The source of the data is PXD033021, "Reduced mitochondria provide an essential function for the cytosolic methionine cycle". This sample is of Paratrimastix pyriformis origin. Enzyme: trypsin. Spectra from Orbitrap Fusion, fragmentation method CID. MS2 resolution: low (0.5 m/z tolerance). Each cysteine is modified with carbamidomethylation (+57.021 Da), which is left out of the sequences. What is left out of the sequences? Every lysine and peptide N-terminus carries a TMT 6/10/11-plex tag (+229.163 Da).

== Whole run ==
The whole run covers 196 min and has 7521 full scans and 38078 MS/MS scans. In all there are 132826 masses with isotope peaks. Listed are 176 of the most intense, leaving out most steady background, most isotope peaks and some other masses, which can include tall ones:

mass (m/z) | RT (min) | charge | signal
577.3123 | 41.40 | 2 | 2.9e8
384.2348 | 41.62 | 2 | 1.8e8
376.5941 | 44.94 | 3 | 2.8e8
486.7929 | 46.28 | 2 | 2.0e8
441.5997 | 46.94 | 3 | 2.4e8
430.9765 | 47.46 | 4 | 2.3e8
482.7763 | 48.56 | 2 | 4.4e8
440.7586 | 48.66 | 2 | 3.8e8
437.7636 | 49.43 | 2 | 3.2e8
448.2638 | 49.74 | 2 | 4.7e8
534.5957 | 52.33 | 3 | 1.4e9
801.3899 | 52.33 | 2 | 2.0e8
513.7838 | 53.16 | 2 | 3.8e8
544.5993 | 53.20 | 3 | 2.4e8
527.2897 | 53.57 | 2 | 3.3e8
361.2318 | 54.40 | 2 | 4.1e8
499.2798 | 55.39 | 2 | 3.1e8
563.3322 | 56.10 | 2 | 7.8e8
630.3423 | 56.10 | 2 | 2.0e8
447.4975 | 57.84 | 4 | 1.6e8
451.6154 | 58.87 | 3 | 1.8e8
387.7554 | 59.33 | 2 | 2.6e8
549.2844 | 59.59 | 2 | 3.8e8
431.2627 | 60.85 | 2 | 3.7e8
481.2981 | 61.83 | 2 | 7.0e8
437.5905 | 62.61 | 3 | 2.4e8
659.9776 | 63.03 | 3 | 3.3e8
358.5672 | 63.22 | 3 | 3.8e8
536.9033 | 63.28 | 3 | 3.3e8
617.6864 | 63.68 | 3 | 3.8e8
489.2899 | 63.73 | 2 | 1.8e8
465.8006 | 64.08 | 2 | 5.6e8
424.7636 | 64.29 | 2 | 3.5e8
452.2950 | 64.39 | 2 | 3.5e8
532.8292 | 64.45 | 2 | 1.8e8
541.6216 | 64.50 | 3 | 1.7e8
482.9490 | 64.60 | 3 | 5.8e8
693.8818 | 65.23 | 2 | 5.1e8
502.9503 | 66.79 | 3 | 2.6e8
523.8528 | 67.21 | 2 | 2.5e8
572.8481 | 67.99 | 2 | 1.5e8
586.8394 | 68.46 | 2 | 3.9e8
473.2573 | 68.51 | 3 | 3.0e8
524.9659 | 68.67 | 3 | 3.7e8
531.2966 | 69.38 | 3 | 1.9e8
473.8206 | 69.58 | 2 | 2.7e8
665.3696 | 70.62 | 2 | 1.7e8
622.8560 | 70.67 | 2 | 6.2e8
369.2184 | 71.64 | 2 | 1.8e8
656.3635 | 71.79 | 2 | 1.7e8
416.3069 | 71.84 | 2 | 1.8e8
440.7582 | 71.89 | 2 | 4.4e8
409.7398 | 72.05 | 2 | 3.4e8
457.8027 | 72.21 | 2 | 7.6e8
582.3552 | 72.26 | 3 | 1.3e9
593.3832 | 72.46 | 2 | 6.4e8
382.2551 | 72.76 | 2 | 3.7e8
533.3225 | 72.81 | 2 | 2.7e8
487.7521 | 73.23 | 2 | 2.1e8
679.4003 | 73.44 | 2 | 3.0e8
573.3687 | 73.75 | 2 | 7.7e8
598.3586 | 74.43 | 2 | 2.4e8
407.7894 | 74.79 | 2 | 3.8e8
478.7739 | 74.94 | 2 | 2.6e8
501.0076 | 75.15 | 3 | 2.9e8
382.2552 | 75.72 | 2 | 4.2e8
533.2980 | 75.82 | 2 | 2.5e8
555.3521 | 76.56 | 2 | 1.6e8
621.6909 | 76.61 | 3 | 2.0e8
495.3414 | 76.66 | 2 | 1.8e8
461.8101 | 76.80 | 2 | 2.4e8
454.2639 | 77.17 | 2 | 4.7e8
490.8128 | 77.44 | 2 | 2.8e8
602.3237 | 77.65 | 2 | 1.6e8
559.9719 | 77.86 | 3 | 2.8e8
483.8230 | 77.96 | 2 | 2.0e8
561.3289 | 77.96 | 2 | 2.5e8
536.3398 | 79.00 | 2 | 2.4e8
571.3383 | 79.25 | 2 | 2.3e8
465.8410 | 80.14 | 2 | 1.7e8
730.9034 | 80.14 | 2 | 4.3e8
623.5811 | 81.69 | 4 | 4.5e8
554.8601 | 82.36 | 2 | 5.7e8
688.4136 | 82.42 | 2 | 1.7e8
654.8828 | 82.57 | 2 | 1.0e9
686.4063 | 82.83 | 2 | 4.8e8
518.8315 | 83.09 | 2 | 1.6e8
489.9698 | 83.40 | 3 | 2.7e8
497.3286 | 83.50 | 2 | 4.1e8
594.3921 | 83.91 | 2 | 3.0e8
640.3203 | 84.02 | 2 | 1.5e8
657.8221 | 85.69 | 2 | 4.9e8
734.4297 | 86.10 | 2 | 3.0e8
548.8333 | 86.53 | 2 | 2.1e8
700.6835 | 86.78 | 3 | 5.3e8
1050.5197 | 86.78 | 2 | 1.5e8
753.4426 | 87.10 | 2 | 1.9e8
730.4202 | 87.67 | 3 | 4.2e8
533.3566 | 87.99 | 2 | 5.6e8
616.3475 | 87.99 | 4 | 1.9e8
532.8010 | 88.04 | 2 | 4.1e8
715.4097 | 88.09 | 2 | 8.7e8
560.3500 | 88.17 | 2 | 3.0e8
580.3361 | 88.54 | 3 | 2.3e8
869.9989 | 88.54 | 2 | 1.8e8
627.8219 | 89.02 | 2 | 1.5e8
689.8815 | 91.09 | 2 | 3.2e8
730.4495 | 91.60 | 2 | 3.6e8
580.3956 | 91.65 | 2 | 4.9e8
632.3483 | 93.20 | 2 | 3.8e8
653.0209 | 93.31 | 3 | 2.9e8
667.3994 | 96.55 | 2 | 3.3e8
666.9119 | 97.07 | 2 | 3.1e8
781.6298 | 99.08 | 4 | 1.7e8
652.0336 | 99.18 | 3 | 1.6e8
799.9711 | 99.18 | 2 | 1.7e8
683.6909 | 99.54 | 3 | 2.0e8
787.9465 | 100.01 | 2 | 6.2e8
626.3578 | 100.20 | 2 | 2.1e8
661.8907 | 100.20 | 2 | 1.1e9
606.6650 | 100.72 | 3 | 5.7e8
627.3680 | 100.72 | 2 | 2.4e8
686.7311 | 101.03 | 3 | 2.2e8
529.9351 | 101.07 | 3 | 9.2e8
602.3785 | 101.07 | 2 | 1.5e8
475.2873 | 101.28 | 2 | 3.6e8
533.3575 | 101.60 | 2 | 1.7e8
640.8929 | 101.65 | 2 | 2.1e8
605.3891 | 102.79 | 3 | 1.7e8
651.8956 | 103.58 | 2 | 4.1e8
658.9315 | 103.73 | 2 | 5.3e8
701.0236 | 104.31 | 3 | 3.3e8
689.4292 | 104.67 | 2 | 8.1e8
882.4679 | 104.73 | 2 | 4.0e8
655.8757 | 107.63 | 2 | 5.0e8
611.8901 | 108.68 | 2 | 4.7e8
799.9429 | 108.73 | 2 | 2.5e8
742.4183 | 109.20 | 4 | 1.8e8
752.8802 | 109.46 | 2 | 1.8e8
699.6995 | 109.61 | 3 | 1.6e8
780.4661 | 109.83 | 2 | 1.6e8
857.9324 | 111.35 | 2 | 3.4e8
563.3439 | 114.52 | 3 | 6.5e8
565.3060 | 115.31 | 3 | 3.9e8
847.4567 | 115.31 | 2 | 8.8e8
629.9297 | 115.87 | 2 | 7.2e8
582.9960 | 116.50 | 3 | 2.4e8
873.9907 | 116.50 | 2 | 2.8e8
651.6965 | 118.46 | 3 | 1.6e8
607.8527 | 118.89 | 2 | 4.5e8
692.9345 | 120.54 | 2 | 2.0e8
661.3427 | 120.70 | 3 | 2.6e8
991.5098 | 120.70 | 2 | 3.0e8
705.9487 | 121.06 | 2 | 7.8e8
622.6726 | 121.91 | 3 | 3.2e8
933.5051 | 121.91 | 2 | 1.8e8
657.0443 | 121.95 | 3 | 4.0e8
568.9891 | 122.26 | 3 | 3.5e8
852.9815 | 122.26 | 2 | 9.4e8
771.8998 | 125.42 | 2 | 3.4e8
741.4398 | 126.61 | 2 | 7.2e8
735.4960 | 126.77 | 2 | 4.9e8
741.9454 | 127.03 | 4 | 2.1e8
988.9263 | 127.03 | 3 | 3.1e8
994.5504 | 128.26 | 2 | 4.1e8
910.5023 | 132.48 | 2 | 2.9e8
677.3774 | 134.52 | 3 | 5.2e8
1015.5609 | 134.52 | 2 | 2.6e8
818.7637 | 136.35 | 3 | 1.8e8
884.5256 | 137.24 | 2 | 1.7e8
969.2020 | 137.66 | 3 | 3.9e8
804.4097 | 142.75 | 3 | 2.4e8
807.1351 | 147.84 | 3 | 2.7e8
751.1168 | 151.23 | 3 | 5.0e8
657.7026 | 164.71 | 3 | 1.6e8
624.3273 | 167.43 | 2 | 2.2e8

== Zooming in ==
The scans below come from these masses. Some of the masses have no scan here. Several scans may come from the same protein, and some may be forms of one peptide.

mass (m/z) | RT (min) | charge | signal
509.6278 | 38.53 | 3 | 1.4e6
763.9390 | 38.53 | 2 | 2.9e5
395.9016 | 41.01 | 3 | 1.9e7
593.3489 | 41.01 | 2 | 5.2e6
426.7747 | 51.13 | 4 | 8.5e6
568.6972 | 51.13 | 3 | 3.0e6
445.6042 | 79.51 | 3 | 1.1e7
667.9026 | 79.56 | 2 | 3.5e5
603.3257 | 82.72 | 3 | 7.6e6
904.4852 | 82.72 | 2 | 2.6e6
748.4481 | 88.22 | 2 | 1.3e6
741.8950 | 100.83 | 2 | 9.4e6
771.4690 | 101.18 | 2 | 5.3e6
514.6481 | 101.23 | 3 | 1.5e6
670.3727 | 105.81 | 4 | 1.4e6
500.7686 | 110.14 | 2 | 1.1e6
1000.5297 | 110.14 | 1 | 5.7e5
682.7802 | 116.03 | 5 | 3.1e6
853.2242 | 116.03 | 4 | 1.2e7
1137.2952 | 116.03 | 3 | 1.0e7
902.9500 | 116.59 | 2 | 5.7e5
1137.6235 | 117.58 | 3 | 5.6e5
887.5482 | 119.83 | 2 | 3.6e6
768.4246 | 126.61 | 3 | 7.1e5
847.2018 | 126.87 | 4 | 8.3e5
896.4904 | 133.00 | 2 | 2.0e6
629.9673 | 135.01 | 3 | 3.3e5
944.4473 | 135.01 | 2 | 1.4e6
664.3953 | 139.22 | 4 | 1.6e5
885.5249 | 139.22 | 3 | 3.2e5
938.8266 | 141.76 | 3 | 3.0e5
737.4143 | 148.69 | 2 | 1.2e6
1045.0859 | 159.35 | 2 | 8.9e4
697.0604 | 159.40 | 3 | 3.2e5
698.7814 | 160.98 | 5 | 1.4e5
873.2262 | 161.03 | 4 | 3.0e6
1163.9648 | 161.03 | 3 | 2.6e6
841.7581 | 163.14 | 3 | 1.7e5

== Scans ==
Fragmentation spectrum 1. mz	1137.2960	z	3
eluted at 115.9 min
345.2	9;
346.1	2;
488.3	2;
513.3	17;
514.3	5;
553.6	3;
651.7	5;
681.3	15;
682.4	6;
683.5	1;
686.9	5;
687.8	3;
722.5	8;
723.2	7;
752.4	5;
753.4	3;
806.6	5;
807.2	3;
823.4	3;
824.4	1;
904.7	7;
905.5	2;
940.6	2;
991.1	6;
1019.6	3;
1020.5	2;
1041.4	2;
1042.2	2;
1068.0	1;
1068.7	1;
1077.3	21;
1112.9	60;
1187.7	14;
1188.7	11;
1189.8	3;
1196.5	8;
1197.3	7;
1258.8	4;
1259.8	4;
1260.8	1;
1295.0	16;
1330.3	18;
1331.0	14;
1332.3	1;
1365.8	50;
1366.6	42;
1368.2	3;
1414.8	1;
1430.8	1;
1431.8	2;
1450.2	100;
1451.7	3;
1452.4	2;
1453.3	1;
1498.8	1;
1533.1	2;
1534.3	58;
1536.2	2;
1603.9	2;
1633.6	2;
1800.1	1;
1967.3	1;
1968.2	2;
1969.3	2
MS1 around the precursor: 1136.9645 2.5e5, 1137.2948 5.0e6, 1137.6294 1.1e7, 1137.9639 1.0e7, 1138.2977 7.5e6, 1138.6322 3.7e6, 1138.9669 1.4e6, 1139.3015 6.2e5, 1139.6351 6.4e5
Peptide matches:
- EEPPRPVAPVAAPAPVATTAAPAPVAAPAPAPTQ (prob. 99%)
Peak annotations:
* 345.2 = y3
* 488.3 = b2
* 513.3 = y5
* 514.3 = y5 13C
* 553.6 = b8²⁺
* 681.3 = y7
* 682.4 = b4
* 683.5 = b4 13C
* 686.9 = b11²⁺
* 722.5 = b12²⁺
* 752.4 = y8
* 753.4 = y8 13C
* 823.4 = y9
* 824.4 = y9 13C
* 904.7 = b16²⁺
* 1019.6 = y11
* 1041.4 = b19²⁺
* 1187.7 = y13
* 1188.7 = y13 13C
* 1258.8 = y14
* 1430.8 = y16

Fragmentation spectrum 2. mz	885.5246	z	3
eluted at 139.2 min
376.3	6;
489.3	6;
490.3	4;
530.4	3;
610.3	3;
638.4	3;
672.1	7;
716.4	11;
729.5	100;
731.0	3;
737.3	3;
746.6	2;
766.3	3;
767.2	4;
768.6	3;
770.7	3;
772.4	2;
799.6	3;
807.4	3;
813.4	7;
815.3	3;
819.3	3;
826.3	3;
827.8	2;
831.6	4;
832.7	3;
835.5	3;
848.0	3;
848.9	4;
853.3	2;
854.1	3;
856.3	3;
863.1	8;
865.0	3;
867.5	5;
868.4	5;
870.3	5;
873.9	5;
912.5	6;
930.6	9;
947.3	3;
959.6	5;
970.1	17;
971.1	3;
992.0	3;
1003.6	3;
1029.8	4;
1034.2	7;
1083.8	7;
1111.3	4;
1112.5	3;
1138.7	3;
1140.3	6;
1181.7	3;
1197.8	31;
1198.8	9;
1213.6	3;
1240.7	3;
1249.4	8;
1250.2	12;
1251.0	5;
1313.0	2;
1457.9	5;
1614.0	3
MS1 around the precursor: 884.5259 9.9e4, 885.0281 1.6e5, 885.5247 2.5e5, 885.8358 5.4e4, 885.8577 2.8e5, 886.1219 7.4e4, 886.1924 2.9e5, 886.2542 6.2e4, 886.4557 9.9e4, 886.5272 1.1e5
Peptide matches:
- GFGFVTFKDPAVVDQVIK (prob. 99%)
Peak annotations:
* 376.3 = y1
* 489.3 = y2
* 638.4 = b4
* 716.4 = y4
* 729.5 = b9²⁺
* 737.3 = b5
* 831.6 = y5
* 835.5 = y11²⁺
* 863.1 = b12²⁺
* 930.6 = y6
* 959.6 = y13²⁺
* 970.1 = b14²⁺
* 1029.8 = y7
* 1034.2 = b15²⁺
* 1111.3 = y16²⁺
* 1140.3 = b17²⁺
* 1197.8 = y9
* 1198.8 = y9 13C
* 1457.9 = b9

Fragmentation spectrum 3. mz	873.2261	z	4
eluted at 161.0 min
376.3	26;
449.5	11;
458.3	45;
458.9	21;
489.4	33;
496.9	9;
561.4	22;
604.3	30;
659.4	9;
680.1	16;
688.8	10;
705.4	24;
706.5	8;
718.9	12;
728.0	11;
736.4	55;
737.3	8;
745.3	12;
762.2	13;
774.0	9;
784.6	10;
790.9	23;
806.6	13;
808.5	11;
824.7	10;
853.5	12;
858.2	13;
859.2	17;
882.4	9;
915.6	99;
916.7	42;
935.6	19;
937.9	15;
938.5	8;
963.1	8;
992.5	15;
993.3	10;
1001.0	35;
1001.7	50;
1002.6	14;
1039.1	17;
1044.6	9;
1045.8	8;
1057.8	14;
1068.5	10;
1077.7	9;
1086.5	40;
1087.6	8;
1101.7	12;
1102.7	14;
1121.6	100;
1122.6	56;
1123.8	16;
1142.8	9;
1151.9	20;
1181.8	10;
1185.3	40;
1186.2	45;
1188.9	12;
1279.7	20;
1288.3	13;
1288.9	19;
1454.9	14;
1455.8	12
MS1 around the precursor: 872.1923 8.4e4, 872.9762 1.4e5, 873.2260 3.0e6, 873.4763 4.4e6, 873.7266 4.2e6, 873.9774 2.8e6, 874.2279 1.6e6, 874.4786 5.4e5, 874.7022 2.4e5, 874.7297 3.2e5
Peptide matches:
- ALTGSFEGEPGTLGTQVQSVLSGEPLTDLK (prob. 99%)
Peak annotations:
* 376.3 = y1
* 458.3 = y6²⁺
* 489.4 = y2
* 604.3 = y3
* 659.4 = b5
* 705.4 = y4
* 706.5 = y4 13C
* 806.6 = b6
* 808.5 = y13²⁺
* 824.7 = b15²⁺
* 915.6 = y6
* 916.7 = y6 13C
* 935.6 = b7
* 992.5 = b8
* 993.3 = b8 13C
* 1001.0 = y17²⁺
* 1044.6 = y7
* 1057.8 = y18²⁺
* 1101.7 = y8
* 1121.6 = b9
* 1122.6 = b9 13C
* 1142.8 = b21-H2O²⁺
* 1151.9 = b21²⁺
* 1185.3 = y21²⁺
* 1186.2 = b22-H2O²⁺
* 1288.3 = b24²⁺

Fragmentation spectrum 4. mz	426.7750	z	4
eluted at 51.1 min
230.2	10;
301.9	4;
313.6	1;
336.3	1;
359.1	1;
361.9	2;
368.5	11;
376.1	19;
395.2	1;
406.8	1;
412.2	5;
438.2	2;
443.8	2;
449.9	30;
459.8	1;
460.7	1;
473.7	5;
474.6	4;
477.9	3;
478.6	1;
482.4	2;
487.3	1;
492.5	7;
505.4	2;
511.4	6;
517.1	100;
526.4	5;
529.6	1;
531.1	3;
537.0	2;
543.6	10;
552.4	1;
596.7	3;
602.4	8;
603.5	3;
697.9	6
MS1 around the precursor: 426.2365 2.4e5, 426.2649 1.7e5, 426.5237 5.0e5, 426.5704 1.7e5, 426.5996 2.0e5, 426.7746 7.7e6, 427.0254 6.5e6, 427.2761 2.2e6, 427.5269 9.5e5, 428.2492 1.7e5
Peptide matches:
- YKPVRPEK (prob. 90%)
Peak annotations:
* 301.9 = y3²⁺
* 368.5 = b5³⁺
* 376.1 = y1 or b2²⁺
* 473.7 = b4²⁺
* 477.9 = y6²⁺
* 505.4 = y2
* 602.4 = y3
* 603.5 = y3 13C

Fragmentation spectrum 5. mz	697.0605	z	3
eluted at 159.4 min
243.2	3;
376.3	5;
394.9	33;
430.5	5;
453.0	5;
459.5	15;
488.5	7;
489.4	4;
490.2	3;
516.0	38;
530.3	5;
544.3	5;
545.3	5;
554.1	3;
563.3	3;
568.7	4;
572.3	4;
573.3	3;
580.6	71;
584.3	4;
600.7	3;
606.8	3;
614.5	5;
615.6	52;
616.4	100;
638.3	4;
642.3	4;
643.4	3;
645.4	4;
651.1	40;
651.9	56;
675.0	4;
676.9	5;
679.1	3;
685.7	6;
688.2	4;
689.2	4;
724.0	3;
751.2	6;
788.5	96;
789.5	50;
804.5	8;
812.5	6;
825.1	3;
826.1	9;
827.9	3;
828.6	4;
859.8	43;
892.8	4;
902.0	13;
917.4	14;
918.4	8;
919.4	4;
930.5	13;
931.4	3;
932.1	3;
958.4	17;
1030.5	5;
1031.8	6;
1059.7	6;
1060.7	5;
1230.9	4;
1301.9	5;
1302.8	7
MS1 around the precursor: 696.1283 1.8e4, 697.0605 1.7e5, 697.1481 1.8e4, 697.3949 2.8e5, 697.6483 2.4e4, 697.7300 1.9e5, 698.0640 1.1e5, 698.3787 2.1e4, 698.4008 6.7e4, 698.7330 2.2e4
Peptide matches:
- QLAFDLLEAAPQQFIR (prob. 99%)
Peak annotations:
* 394.9 = y6²⁺
* 459.5 = b6²⁺
* 516.0 = b7²⁺
* 530.3 = y9²⁺
* 563.3 = y4
* 580.6 = b8²⁺
* 615.6 = b9²⁺
* 651.1 = b10²⁺
* 788.5 = y6
* 789.5 = y6 13C
* 804.5 = b5
* 859.8 = y7
* 917.4 = b6
* 918.4 = b6 13C
* 930.5 = y8
* 931.4 = y8 13C
* 958.4 = b15²⁺
* 1030.5 = b7
* 1059.7 = y9
* 1230.9 = b9
* 1301.9 = b10

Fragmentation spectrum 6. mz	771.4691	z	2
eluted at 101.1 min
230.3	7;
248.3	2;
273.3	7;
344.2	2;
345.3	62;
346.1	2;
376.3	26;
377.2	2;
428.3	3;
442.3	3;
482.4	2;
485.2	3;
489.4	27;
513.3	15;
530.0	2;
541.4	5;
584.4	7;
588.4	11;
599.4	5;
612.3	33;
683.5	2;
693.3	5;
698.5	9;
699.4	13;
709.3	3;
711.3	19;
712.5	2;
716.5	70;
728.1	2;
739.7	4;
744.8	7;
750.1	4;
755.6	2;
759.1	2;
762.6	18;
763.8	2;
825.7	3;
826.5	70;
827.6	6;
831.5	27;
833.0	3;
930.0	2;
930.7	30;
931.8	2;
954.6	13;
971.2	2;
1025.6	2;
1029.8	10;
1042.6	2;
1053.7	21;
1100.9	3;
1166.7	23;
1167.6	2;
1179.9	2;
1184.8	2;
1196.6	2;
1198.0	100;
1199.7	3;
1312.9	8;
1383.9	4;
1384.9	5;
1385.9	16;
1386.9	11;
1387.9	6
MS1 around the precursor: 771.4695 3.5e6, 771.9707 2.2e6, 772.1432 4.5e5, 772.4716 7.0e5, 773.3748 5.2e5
Against scan 2, this peptide measures about 1112.63 Da lighter. Recurring here: that scan's y1, y2, y4, y5, y6, y7 and y9. Shifted by that mass: that scan's b9 to 345.3 (b1 here).
Peptide matches:
- DPAVVDQVIK (prob. 99%)
Peak annotations:
* 345.3 = b1
* 376.3 = y1
* 377.2 = y1 13C
* 442.3 = b2
* 485.2 = a3
* 489.4 = y2
* 513.3 = b3
* 584.4 = a4
* 588.4 = y3
* 599.4 = y9²⁺
* 612.3 = b4
* 698.5 = y4-H2O
* 699.4 = y4-NH3
* 711.3 = b5
* 712.5 = b5 13C
* 716.5 = y4
* 762.6 = prec-H2O²⁺
* 826.5 = b6
* 827.6 = b6 13C
* 831.5 = y5
* 930.7 = y6
* 931.8 = y6 13C
* 954.6 = b7
* 1025.6 = a8
* 1029.8 = y7
* 1053.7 = b8
* 1100.9 = y8
* 1166.7 = b9
* 1167.6 = b9 13C
* 1179.9 = y9-H2O
* 1198.0 = y9

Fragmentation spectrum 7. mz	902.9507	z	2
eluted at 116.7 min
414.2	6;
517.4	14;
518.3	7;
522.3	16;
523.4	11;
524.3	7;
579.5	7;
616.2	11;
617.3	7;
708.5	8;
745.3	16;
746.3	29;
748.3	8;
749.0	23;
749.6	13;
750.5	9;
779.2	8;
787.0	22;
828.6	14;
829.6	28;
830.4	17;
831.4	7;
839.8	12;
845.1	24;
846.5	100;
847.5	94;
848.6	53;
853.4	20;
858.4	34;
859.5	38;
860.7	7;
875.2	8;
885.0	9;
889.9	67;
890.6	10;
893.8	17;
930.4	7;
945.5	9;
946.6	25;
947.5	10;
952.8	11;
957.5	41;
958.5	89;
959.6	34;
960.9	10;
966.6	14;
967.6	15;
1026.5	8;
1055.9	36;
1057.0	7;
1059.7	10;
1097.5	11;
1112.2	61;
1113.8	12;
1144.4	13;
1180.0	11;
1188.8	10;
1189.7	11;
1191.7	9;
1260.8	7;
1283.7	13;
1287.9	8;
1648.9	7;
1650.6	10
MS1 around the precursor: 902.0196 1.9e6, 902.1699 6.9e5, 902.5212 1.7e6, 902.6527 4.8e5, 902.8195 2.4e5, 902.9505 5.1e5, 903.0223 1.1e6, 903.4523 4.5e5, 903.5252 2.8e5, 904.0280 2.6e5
Peptide matches:
- ALMYAGTACDSFLR (prob. 50%)
Peak annotations:
* 414.2 = b2
* 517.4 = a3
* 522.3 = y4
* 708.5 = b4
* 893.8 = prec-H2O²⁺
* 1026.5 = y9
* 1097.5 = y10
* 1260.8 = y11
* 1283.7 = b10

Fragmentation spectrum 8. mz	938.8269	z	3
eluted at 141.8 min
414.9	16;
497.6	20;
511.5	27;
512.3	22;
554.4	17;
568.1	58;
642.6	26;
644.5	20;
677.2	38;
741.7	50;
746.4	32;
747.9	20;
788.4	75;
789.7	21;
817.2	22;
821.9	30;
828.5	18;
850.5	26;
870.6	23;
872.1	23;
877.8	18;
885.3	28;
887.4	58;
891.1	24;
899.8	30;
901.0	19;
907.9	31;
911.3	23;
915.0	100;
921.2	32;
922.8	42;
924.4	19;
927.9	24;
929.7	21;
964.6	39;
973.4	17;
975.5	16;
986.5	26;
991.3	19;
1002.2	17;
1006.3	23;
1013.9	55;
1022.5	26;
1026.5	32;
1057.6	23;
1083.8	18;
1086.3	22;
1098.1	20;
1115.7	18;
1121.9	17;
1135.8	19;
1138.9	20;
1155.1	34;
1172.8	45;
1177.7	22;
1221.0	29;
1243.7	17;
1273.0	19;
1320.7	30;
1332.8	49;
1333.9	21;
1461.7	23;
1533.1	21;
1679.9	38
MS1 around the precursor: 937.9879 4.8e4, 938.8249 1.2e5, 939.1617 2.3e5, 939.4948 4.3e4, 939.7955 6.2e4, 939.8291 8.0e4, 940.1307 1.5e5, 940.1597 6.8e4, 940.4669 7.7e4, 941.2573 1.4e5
Peptide matches:
- TTPDALGHLFAECGEVVSVNIISR (prob. 99%)
Peak annotations:
* 568.1 = b9²⁺
* 677.2 = b11²⁺
* 741.7 = b12²⁺
* 788.4 = y7
* 821.9 = b13²⁺
* 828.5 = b6
* 850.5 = b14²⁺
* 885.3 = b7
* 887.4 = y8
* 915.0 = b15²⁺
* 964.6 = b16²⁺
* 986.5 = y9
* 1013.9 = b17²⁺
* 1022.5 = b8
* 1057.6 = b18²⁺
* 1086.3 = y20²⁺
* 1098.1 = b19-H2O²⁺
* 1115.7 = y10
* 1135.8 = b9
* 1155.1 = b20-H2O²⁺
* 1172.8 = y11
* 1221.0 = b21²⁺
* 1320.7 = b23²⁺
* 1332.8 = y12
* 1333.9 = y12 13C
* 1461.7 = y13
* 1679.9 = y15

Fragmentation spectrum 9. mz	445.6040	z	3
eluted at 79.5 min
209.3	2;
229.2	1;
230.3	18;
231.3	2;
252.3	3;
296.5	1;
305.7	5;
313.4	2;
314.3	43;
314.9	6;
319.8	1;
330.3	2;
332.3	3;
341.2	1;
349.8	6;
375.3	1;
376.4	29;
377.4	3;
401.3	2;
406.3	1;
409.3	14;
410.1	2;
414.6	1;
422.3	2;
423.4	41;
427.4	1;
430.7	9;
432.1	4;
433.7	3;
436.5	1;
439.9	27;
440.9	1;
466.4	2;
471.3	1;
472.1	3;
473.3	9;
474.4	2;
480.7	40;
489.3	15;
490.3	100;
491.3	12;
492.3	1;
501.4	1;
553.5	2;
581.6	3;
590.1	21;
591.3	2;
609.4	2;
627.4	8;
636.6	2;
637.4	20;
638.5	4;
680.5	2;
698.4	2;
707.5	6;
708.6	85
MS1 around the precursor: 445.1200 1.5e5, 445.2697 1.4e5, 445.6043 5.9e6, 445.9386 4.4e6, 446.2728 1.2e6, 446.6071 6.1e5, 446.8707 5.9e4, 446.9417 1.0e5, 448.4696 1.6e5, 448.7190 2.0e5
Peptide matches:
- FLFAHNK (prob. 99%)
Peak annotations:
* 314.3 = y3²⁺
* 349.8 = y4²⁺
* 376.4 = y1
* 423.4 = y5²⁺ or b5²⁺
* 439.9 = prec-H2O³⁺
* 473.3 = y2-NH3 or b2-NH3
* 480.7 = b6²⁺
* 490.3 = y2 or b2
* 627.4 = y3
* 637.4 = b3
* 638.5 = b3 13C
* 708.6 = b4

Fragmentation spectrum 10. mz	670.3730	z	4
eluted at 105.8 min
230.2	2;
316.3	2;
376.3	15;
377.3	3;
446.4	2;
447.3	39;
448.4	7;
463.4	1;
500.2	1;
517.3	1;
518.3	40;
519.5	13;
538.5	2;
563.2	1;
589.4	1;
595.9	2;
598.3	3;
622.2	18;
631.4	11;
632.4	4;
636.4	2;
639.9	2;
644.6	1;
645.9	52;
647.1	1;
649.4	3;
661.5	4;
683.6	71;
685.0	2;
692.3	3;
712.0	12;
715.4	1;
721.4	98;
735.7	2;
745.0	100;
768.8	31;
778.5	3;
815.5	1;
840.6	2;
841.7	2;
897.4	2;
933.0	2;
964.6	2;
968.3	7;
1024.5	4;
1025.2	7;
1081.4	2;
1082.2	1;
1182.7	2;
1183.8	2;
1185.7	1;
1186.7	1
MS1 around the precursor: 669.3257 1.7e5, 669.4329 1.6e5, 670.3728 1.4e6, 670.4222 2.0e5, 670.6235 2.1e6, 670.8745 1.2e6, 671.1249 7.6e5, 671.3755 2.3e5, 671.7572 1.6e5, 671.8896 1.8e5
Peptide matches:
- TLAENEQFQDHHLAALLAAK (prob. 99%)
Peak annotations:
* 376.3 = y1
* 377.3 = y1 13C
* 447.3 = y2
* 448.4 = y2 13C
* 518.3 = y3
* 519.5 = y3 13C
* 622.2 = b14³⁺
* 631.4 = y4
* 632.4 = y4 13C
* 645.9 = b15³⁺ or b9²⁺
* 683.6 = b16³⁺
* 721.4 = b17³⁺
* 745.0 = b18³⁺
* 768.8 = b19³⁺
* 840.6 = b12²⁺
* 968.3 = b15²⁺
* 1024.5 = b16²⁺
* 1081.4 = b17²⁺

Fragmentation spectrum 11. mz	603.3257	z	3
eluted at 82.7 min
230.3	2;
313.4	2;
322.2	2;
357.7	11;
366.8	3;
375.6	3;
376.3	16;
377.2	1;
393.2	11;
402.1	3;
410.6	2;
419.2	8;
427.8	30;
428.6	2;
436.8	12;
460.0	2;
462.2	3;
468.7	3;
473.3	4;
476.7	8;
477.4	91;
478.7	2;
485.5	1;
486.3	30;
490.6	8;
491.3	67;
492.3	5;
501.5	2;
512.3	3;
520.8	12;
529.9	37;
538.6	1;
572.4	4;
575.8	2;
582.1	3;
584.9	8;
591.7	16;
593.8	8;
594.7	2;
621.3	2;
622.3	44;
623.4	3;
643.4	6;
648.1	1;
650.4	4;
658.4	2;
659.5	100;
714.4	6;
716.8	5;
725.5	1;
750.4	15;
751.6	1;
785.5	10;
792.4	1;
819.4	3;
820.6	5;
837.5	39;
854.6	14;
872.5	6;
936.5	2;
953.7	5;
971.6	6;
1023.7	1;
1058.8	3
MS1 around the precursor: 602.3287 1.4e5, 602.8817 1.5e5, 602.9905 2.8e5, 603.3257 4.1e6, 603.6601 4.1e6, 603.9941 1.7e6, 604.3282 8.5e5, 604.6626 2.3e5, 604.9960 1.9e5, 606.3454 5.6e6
Peptide matches:
- EAAAAAASVSQMDK (prob. 99%)
Peak annotations:
* 357.7 = b6²⁺
* 376.3 = y1
* 377.2 = y1 13C
* 393.2 = b7²⁺
* 419.2 = y5²⁺
* 427.8 = b8-H2O²⁺
* 436.8 = b8²⁺
* 477.4 = b9-H2O²⁺
* 486.3 = b9²⁺
* 491.3 = y2
* 492.3 = y2 13C
* 512.3 = y7²⁺
* 520.8 = b10-H2O²⁺
* 529.9 = b10²⁺
* 572.4 = b4
* 584.9 = b11-H2O²⁺
* 593.8 = b11²⁺
* 622.3 = y3
* 623.4 = y3 13C
* 643.4 = b5
* 650.4 = b12-H2O²⁺
* 659.5 = b12²⁺
* 714.4 = b6
* 750.4 = y4
* 751.6 = y4 13C
* 785.5 = b7
* 819.4 = y5-H2O
* 837.5 = y5
* 854.6 = b8-H2O
* 872.5 = b8
* 971.6 = b9

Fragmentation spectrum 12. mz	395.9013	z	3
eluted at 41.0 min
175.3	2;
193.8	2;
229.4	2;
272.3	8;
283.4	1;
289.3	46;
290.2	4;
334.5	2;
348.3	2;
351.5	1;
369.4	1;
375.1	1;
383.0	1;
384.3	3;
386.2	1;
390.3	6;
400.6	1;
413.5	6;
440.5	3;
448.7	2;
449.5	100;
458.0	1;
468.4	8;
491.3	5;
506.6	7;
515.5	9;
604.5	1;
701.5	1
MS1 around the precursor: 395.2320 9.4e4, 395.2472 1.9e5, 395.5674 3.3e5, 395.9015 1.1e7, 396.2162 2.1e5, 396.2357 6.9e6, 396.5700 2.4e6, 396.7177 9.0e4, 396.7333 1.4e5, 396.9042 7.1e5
Peptide matches:
- RVPLSDNR (prob. 99%)
Peak annotations:
* 272.3 = y2-NH3
* 289.3 = y2
* 390.3 = prec-H2O³⁺
* 440.5 = b6-H2O²⁺
* 449.5 = b6²⁺
* 468.4 = b2-NH3
* 491.3 = y4
* 506.6 = b7²⁺
* 701.5 = y6

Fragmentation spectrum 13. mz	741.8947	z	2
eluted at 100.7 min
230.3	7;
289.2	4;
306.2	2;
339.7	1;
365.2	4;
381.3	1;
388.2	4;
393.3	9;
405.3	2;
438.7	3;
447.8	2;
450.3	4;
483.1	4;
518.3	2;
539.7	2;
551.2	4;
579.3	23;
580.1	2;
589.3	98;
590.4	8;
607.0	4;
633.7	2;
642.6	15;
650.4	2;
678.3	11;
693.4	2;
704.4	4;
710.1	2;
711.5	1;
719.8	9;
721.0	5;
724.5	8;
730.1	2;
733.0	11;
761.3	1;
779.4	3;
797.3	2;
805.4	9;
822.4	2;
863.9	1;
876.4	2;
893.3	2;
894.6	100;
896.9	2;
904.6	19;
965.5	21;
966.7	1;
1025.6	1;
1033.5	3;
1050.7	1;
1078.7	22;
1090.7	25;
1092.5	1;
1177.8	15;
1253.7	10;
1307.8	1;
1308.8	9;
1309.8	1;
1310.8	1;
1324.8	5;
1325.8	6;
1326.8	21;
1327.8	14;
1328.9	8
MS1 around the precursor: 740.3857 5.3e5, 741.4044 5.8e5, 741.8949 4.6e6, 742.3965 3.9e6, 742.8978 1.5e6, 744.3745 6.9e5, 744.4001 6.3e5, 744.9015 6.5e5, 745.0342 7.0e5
Peptide matches:
- YGEVTDAIVMR (prob. 99%)
Peak annotations:
* 289.2 = y2-NH3
* 306.2 = y2
* 365.2 = a1
* 388.2 = y3-NH3
* 393.3 = b1
* 405.3 = y3
* 450.3 = b2
* 518.3 = y4
* 551.2 = a3
* 579.3 = b3
* 580.1 = b3 13C
* 589.3 = y5
* 590.4 = y5 13C
* 678.3 = b4
* 704.4 = y6
* 733.0 = prec-H2O²⁺
* 779.4 = b5
* 805.4 = y7
* 876.4 = b6-H2O
* 894.6 = b6
* 904.6 = y8
* 965.5 = b7
* 1033.5 = y9
* 1078.7 = b8
* 1090.7 = y10
* 1177.8 = b9
* 1308.8 = b10
* 1309.8 = b10 13C

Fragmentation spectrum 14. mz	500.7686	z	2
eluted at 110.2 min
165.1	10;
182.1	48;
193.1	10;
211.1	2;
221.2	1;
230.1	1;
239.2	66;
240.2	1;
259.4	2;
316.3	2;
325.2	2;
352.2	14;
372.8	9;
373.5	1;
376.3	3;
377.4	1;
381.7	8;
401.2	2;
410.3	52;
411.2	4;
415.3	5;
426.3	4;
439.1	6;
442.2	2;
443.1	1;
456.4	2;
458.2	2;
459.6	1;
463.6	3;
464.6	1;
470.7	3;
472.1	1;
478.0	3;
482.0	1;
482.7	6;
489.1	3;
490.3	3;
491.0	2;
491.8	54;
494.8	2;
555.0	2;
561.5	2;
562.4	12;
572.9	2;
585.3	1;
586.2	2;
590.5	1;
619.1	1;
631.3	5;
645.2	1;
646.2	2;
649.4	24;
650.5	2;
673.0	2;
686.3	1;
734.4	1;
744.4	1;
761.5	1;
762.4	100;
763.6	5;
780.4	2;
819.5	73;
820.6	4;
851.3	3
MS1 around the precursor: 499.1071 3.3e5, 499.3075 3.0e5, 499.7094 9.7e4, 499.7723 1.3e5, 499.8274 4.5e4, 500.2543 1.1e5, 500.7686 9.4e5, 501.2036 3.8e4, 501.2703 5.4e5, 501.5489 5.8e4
Peptide matches:
- GQFSLGY (prob. 99%)
Peak annotations:
* 165.1 = y1-NH3
* 182.1 = y1
* 239.2 = y2
* 352.2 = y3
* 415.3 = b2
* 439.1 = y4
* 491.8 = prec-H2O²⁺
* 562.4 = b3
* 586.2 = y5
* 631.3 = b4-H2O
* 649.4 = b4
* 650.5 = b4 13C
* 762.4 = b5
* 763.6 = b5 13C
* 819.5 = b6
* 820.6 = b6 13C

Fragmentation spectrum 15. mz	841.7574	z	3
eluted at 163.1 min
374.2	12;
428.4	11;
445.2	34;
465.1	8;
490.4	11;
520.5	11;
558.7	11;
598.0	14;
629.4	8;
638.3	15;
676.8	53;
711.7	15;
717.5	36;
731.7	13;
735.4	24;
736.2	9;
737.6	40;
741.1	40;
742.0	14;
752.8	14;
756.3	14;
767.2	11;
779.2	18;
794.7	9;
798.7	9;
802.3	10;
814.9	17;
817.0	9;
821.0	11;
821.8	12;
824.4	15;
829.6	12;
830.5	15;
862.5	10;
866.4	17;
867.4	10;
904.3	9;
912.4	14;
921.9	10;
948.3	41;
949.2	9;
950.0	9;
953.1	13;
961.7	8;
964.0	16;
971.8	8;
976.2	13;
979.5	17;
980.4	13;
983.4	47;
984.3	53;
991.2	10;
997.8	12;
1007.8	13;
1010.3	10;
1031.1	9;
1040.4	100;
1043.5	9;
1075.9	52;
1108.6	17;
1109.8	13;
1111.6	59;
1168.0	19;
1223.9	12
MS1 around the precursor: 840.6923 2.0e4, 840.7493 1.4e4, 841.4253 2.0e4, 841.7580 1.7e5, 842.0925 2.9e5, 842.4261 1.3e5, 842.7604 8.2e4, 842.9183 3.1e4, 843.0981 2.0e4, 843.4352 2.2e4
Peptide matches:
- GFGFVELENEESQQAAIAALNG (prob. 90%)
Peak annotations:
* 374.2 = y4
* 445.2 = y5
* 629.4 = y7
* 638.3 = b4
* 737.6 = b5
* 741.1 = b11²⁺
* 866.4 = b6
* 867.4 = b6 13C
* 912.4 = b14²⁺
* 948.3 = b15²⁺
* 979.5 = b7
* 980.4 = b7 13C
* 983.4 = b16²⁺
* 1031.1 = b17-H2O²⁺
* 1040.4 = b17²⁺
* 1043.5 = y11
* 1075.9 = b18²⁺
* 1108.6 = b8
* 1109.8 = b8 13C

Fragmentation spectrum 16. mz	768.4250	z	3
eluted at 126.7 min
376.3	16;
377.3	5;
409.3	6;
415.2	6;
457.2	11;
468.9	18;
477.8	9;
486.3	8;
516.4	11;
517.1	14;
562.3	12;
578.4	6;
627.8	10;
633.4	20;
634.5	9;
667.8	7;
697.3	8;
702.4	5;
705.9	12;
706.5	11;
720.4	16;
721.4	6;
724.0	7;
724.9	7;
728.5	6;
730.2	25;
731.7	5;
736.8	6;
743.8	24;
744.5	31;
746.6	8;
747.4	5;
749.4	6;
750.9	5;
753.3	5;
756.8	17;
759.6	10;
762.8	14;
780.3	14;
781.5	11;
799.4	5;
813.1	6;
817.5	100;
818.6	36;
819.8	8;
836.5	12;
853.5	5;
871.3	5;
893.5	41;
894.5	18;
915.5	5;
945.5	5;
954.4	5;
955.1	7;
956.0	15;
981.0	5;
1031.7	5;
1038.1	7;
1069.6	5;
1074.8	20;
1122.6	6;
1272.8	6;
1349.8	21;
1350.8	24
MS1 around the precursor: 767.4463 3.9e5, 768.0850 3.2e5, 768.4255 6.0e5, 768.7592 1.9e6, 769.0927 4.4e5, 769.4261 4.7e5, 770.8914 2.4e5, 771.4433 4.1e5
Peptide matches:
- NAAFFLPMLDHPSASVK (prob. 99%)
Peak annotations:
* 376.3 = y1
* 377.3 = y1 13C
* 409.3 = y6²⁺
* 415.2 = b2
* 457.2 = y2-H2O
* 477.8 = y7²⁺
* 486.3 = b3
* 562.3 = y3
* 633.4 = y4 or b4
* 697.3 = y11-NH3²⁺ or y11-H2O²⁺
* 702.4 = y5-H2O
* 705.9 = y11²⁺
* 720.4 = y5
* 721.4 = y5 13C
* 743.8 = b11²⁺
* 780.3 = b5
* 799.4 = y6-H2O
* 817.5 = y6
* 818.6 = y6 13C
* 893.5 = b6
* 894.5 = b6 13C
* 945.5 = y15²⁺
* 956.0 = b16-NH3²⁺ or b16-H2O²⁺
* 1069.6 = y8
* 1349.8 = b10

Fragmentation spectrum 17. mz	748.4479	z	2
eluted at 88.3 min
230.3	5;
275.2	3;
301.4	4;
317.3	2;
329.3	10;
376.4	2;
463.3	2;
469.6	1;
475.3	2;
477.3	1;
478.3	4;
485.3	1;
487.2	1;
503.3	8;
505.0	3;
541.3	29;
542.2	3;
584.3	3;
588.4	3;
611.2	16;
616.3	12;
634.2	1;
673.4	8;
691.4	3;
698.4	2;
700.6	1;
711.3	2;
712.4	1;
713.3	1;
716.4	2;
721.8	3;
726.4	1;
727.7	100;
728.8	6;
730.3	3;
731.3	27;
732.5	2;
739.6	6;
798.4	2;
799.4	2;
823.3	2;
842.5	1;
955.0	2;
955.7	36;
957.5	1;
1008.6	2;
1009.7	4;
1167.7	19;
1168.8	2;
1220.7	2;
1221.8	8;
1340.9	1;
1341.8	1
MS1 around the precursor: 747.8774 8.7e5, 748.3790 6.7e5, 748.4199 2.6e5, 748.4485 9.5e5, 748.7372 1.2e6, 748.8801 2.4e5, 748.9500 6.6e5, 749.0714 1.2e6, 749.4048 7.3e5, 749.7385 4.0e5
Peptide matches:
- VPDPNAPLSK (prob. 95%)
Peak annotations:
* 301.4 = a1
* 329.3 = b1
* 376.4 = y1
* 478.3 = y7²⁺
* 541.3 = b3
* 542.2 = b3 13C
* 584.3 = y9²⁺
* 673.4 = y4
* 739.6 = prec-H2O²⁺
* 955.7 = y7
* 1167.7 = y9
* 1168.8 = y9 13C

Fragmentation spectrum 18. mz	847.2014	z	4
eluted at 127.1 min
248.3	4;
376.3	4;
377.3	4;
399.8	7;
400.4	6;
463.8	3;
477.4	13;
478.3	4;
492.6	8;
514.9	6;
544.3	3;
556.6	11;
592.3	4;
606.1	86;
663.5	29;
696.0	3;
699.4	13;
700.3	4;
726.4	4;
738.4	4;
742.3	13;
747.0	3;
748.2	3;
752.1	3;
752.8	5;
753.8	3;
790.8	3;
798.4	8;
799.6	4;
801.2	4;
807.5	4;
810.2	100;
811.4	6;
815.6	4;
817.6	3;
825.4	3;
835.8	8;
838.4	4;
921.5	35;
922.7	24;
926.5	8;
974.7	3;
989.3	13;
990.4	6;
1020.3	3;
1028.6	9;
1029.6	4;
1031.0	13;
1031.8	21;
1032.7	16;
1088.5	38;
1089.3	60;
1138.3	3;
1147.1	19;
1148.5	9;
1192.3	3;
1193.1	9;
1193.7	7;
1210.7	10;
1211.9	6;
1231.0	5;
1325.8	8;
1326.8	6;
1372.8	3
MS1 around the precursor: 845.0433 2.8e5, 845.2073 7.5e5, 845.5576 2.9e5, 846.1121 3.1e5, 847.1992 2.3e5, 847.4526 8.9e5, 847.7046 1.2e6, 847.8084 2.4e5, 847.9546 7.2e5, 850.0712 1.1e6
Peptide matches:
- FPPQVQGQVPVVQGQQ[Deamidated]LPAEPQQQFAGPR (prob. 35%)
- FPPQVQGQVPVVQGQ[Deamidated]QLPAEPQQQFAGPR (prob. 30%)
- FPPQVQGQVPVVQ[Deamidated]GQQLPAEPQQQFAGPR (prob. 20%)
The peaks do not settle the modification site.
Peak annotations (first sequence):
* 514.9 = y9²⁺
* 556.6 = b8²⁺
* 606.1 = b9²⁺
* 663.5 = y12²⁺
* 699.4 = b4
* 700.3 = b4 13C
* 798.4 = b5
* 799.6 = b5 13C
* 926.5 = b6
* 974.7 = b16²⁺
* 1028.6 = y9
* 1029.6 = y9 13C
* 1031.0 = b17²⁺ or y19-H2O²⁺
* 1088.5 = y20²⁺
* 1138.3 = y21²⁺
* 1193.1 = y22-H2O²⁺
* 1210.7 = b9
* 1211.9 = b9 13C
* 1325.8 = y12
* 1326.8 = y12 13C

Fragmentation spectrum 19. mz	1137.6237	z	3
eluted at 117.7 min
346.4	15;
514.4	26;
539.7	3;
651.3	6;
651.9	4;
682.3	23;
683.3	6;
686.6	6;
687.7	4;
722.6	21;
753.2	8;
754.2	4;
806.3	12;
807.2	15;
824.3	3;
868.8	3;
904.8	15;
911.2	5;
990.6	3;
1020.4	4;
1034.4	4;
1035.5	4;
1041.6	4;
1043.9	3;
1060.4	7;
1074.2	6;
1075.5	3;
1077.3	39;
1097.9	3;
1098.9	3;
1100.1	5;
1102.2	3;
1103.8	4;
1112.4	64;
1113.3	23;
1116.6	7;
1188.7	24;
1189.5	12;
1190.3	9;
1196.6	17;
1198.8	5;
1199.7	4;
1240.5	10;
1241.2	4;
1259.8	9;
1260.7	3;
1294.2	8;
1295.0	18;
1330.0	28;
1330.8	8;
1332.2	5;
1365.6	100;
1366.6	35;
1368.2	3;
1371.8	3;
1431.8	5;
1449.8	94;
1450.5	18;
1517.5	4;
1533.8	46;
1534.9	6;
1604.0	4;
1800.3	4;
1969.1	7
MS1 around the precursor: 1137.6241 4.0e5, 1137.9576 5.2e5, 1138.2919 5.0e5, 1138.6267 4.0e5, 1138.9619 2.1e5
Peptide matches:
- EEPPRPVAPVAAPAPVATTAAPAPVAAPAPAPTQ[Deamidated] (prob. 85%)
Peak annotations:
* 346.4 = y3
* 514.4 = y5
* 682.3 = y7 or b4
* 722.6 = b12²⁺
* 904.8 = b16²⁺
* 990.6 = b18²⁺
* 1112.4 = b21²⁺
* 1188.7 = y13
* 1189.5 = y13 13C
* 1196.6 = b23²⁺
* 1259.8 = y14
* 1260.7 = y14 13C
* 1294.2 = b25²⁺
* 1330.0 = b26²⁺
* 1330.8 = y15
* 1365.6 = y30²⁺ or b27²⁺
* 1431.8 = y16
* 1449.8 = b29²⁺
* 1533.8 = b31²⁺
* 1604.0 = y18

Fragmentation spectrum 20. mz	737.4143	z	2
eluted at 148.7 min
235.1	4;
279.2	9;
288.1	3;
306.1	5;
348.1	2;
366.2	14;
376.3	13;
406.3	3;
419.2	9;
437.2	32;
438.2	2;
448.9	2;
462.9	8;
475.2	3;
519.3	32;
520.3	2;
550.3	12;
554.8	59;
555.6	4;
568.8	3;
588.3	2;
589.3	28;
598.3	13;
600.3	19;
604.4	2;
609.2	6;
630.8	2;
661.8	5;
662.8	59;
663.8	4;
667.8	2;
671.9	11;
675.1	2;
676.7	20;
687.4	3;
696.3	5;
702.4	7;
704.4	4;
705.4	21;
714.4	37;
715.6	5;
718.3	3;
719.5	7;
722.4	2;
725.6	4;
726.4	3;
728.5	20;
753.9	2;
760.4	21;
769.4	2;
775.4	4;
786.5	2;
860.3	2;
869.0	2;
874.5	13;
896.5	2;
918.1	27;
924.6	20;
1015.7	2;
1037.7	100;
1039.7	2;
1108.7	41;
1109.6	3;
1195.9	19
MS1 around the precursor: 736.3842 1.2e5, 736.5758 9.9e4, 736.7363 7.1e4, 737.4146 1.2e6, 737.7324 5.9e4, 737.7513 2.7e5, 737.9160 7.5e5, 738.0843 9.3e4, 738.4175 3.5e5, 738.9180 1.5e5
Peptide matches:
- ADAINPLIASM[Oxidation]L (prob. 99%)
Peak annotations:
* 279.2 = y2
* 366.2 = y3
* 419.2 = y4-H2O
* 437.2 = y4
* 438.2 = y4 13C
* 550.3 = y5
* 600.3 = b4
* 696.3 = b5-H2O
* 714.4 = b5
* 728.5 = prec-H2O²⁺
* 760.4 = y7
* 874.5 = y8
* 924.6 = b7
* 1037.7 = b8
* 1108.7 = b9
* 1109.6 = b9 13C
* 1195.9 = b10

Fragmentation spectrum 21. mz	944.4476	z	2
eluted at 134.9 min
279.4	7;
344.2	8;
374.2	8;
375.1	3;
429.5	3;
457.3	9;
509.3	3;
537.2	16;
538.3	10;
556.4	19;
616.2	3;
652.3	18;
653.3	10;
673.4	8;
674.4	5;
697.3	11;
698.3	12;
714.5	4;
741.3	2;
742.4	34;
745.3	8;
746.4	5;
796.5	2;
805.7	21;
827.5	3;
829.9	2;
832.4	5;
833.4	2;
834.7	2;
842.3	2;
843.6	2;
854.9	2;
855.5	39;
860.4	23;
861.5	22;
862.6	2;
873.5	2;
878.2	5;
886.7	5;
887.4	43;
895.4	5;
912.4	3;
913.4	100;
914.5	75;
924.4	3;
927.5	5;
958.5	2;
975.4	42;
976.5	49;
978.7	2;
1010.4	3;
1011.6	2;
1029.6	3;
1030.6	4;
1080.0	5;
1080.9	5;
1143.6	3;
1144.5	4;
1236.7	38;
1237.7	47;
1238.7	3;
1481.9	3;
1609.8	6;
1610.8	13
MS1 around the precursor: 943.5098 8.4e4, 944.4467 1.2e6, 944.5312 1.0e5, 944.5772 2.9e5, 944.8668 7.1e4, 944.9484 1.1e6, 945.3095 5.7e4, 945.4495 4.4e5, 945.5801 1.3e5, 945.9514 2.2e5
Peptide matches:
- VGDDEPAPPEPFEYP (prob. 99%)
Peak annotations:
* 537.2 = y4-H2O
* 616.2 = b4
* 652.3 = y5
* 745.3 = b5
* 842.3 = b6
* 860.4 = y7-H2O
* 895.4 = b7-H2O
* 913.4 = b7
* 914.5 = b7 13C
* 975.4 = y8
* 1010.4 = b8
* 1011.6 = b8 13C
* 1143.6 = y10
* 1236.7 = b10
* 1609.8 = b13

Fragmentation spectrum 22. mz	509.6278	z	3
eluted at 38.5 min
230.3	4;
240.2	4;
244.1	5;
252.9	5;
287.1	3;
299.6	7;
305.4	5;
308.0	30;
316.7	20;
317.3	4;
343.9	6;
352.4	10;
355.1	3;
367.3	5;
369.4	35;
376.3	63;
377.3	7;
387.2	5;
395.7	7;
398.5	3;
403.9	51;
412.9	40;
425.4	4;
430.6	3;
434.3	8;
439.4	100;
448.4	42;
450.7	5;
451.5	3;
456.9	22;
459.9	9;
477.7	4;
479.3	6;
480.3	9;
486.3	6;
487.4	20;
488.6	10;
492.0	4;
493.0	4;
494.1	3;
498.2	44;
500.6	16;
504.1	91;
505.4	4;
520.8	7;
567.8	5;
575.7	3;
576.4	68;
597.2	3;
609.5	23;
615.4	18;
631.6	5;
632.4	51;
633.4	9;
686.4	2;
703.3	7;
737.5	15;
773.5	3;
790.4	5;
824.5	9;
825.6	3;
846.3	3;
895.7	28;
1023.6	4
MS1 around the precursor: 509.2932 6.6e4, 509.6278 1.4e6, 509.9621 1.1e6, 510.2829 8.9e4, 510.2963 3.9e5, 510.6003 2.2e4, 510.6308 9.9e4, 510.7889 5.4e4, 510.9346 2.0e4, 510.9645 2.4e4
Peptide matches:
- HIEQSAQQK (prob. 99%)
Peak annotations:
* 316.7 = y3²⁺
* 352.4 = y4²⁺
* 367.3 = b1
* 369.4 = b4²⁺
* 376.3 = y1
* 377.3 = y1 13C
* 395.7 = y5²⁺
* 403.9 = b5-H2O²⁺
* 412.9 = b5²⁺
* 439.4 = b6-H2O²⁺
* 448.4 = b6²⁺
* 459.9 = y6²⁺
* 480.3 = b2
* 487.4 = y2-NH3
* 576.4 = b8²⁺
* 609.5 = b3
* 615.4 = y3-NH3
* 632.4 = y3
* 633.4 = y3 13C
* 686.4 = y4-NH3
* 737.5 = b4
* 790.4 = y5
* 824.5 = b5
* 825.6 = b5 13C
* 1023.6 = b7

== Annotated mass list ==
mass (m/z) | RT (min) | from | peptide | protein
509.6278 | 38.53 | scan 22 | HIEQSAQQK | 60S ribosomal protein L7 (A0ABQ8UI34)
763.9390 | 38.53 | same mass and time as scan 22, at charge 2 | HIEQSAQQK | 60S ribosomal protein L7 (A0ABQ8UI34)
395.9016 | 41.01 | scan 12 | RVPLSDNR | 60S ribosomal protein L7 (A0ABQ8UI34)
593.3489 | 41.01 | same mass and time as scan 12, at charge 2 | RVPLSDNR | 60S ribosomal protein L7 (A0ABQ8UI34)
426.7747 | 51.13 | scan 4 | YKPVRPEK | 26S proteasome non-ATPase regulatory subunit 1 B (A0ABQ8UL47)
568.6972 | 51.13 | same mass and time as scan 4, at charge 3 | YKPVRPEK | 26S proteasome non-ATPase regulatory subunit 1 B (A0ABQ8UL47)
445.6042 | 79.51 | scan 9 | FLFAHNK | 26S proteasome non-ATPase regulatory subunit 1 B (A0ABQ8UL47)
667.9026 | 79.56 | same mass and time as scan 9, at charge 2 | FLFAHNK | 26S proteasome non-ATPase regulatory subunit 1 B (A0ABQ8UL47)
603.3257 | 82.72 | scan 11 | EAAAAAASVSQMDK | Single-stranded TG1-3 DNA-binding protein (A0ABQ8UKZ5)
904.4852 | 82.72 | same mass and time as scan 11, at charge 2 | EAAAAAASVSQMDK | Single-stranded TG1-3 DNA-binding protein (A0ABQ8UKZ5)
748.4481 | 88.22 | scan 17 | VPDPNAPLSK | Single-stranded TG1-3 DNA-binding protein (A0ABQ8UKZ5)
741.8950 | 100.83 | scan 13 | YGEVTDAIVMR | Heterogeneous nuclear ribonucleoprotein 1 (A0ABQ8UCA9)
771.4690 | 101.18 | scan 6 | DPAVVDQVIK | Heterogeneous nuclear ribonucleoprotein 1 (A0ABQ8UCA9)
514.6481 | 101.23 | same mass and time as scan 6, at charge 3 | DPAVVDQVIK | Heterogeneous nuclear ribonucleoprotein 1 (A0ABQ8UCA9)
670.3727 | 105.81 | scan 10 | TLAENEQFQDHHLAALLAAK | 26S proteasome non-ATPase regulatory subunit 1 B (A0ABQ8UL47)
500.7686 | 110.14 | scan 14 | GQFSLGY | Single-stranded TG1-3 DNA-binding protein (A0ABQ8UKZ5)
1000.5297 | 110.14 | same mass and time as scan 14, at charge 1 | GQFSLGY | Single-stranded TG1-3 DNA-binding protein (A0ABQ8UKZ5)
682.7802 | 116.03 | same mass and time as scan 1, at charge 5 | EEPPRPVAPVAAPAPVATTAAPAPVAAPAPAPTQ | Single-stranded TG1-3 DNA-binding protein (A0ABQ8UKZ5)
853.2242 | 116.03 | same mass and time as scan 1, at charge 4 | EEPPRPVAPVAAPAPVATTAAPAPVAAPAPAPTQ | Single-stranded TG1-3 DNA-binding protein (A0ABQ8UKZ5)
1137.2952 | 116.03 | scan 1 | EEPPRPVAPVAAPAPVATTAAPAPVAAPAPAPTQ | Single-stranded TG1-3 DNA-binding protein (A0ABQ8UKZ5)
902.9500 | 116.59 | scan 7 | ALMYAGTACDSFLR (uncertain) | 26S proteasome non-ATPase regulatory subunit 1 B (A0ABQ8UL47), if the peptide is right
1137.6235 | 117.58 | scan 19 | EEPPRPVAPVAAPAPVATTAAPAPVAAPAPAPTQ[Deamidated] | Single-stranded TG1-3 DNA-binding protein (A0ABQ8UKZ5)
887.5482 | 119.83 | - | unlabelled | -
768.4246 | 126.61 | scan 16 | NAAFFLPMLDHPSASVK | 26S proteasome non-ATPase regulatory subunit 1 B (A0ABQ8UL47)
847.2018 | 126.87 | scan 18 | FPPQVQGQVPVVQGQQ[Deamidated]LPAEPQQQFAGPR (only a guess) | Single-stranded TG1-3 DNA-binding protein (A0ABQ8UKZ5), if the peptide is right
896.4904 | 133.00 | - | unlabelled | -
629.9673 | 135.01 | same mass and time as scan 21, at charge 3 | VGDDEPAPPEPFEYP | 26S proteasome non-ATPase regulatory subunit 1 B (A0ABQ8UL47)
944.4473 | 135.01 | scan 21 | VGDDEPAPPEPFEYP | 26S proteasome non-ATPase regulatory subunit 1 B (A0ABQ8UL47)
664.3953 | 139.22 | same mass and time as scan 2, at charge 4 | GFGFVTFKDPAVVDQVIK | Heterogeneous nuclear ribonucleoprotein 1 (A0ABQ8UCA9)
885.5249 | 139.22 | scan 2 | GFGFVTFKDPAVVDQVIK | Heterogeneous nuclear ribonucleoprotein 1 (A0ABQ8UCA9)
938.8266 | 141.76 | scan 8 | TTPDALGHLFAECGEVVSVNIISR | Single-stranded TG1-3 DNA-binding protein (A0ABQ8UKZ5)
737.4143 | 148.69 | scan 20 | ADAINPLIASM[Oxidation]L | 60S ribosomal protein L7 (A0ABQ8UI34)
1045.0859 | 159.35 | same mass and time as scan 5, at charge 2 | QLAFDLLEAAPQQFIR | 26S proteasome non-ATPase regulatory subunit 1 B (A0ABQ8UL47)
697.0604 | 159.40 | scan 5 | QLAFDLLEAAPQQFIR | 26S proteasome non-ATPase regulatory subunit 1 B (A0ABQ8UL47)
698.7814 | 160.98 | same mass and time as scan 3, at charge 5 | ALTGSFEGEPGTLGTQVQSVLSGEPLTDLK | 26S proteasome non-ATPase regulatory subunit 1 B (A0ABQ8UL47)
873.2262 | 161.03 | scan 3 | ALTGSFEGEPGTLGTQVQSVLSGEPLTDLK | 26S proteasome non-ATPase regulatory subunit 1 B (A0ABQ8UL47)
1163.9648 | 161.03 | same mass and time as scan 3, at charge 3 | ALTGSFEGEPGTLGTQVQSVLSGEPLTDLK | 26S proteasome non-ATPase regulatory subunit 1 B (A0ABQ8UL47)
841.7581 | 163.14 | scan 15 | GFGFVELENEESQQAAIAALNG | Single-stranded TG1-3 DNA-binding protein (A0ABQ8UKZ5)

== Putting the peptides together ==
- Scans 1, 8, 11, 14, 15, 17 and 19: 6 peptides of Single-stranded TG1-3 DNA-binding protein (PAPYR_3937, A0ABQ8UKZ5). These scans cover residues 14-44, 51-64, 155-164, 205-226 and 241-274 of its 274 residues. Scan 18 may belong here too.
- Scans 2, 6 and 13: 3 peptides of Heterogeneous nuclear ribonucleoprotein 1 (PAPYR_8913, A0ABQ8UCA9). These scans cover residues 48-58 and 66-83 of its 446 residues.
- Scans 3, 4, 5, 9, 10, 16 and 21: 7 peptides of 26S proteasome non-ATPase regulatory subunit 1 B (PAPYR_5633, A0ABQ8UL47). These scans cover residues 12-28, 55-74, 255-270, 278-307, 310-316, 872-879 and 905-919 of its 919 residues. Scan 7 may belong here too.
- Scans 12, 20 and 22: 3 peptides of 60S ribosomal protein L7 (PAPYR_6524, A0ABQ8UI34). These scans cover residues 29-37, 166-173 and 237-248 of its 248 residues.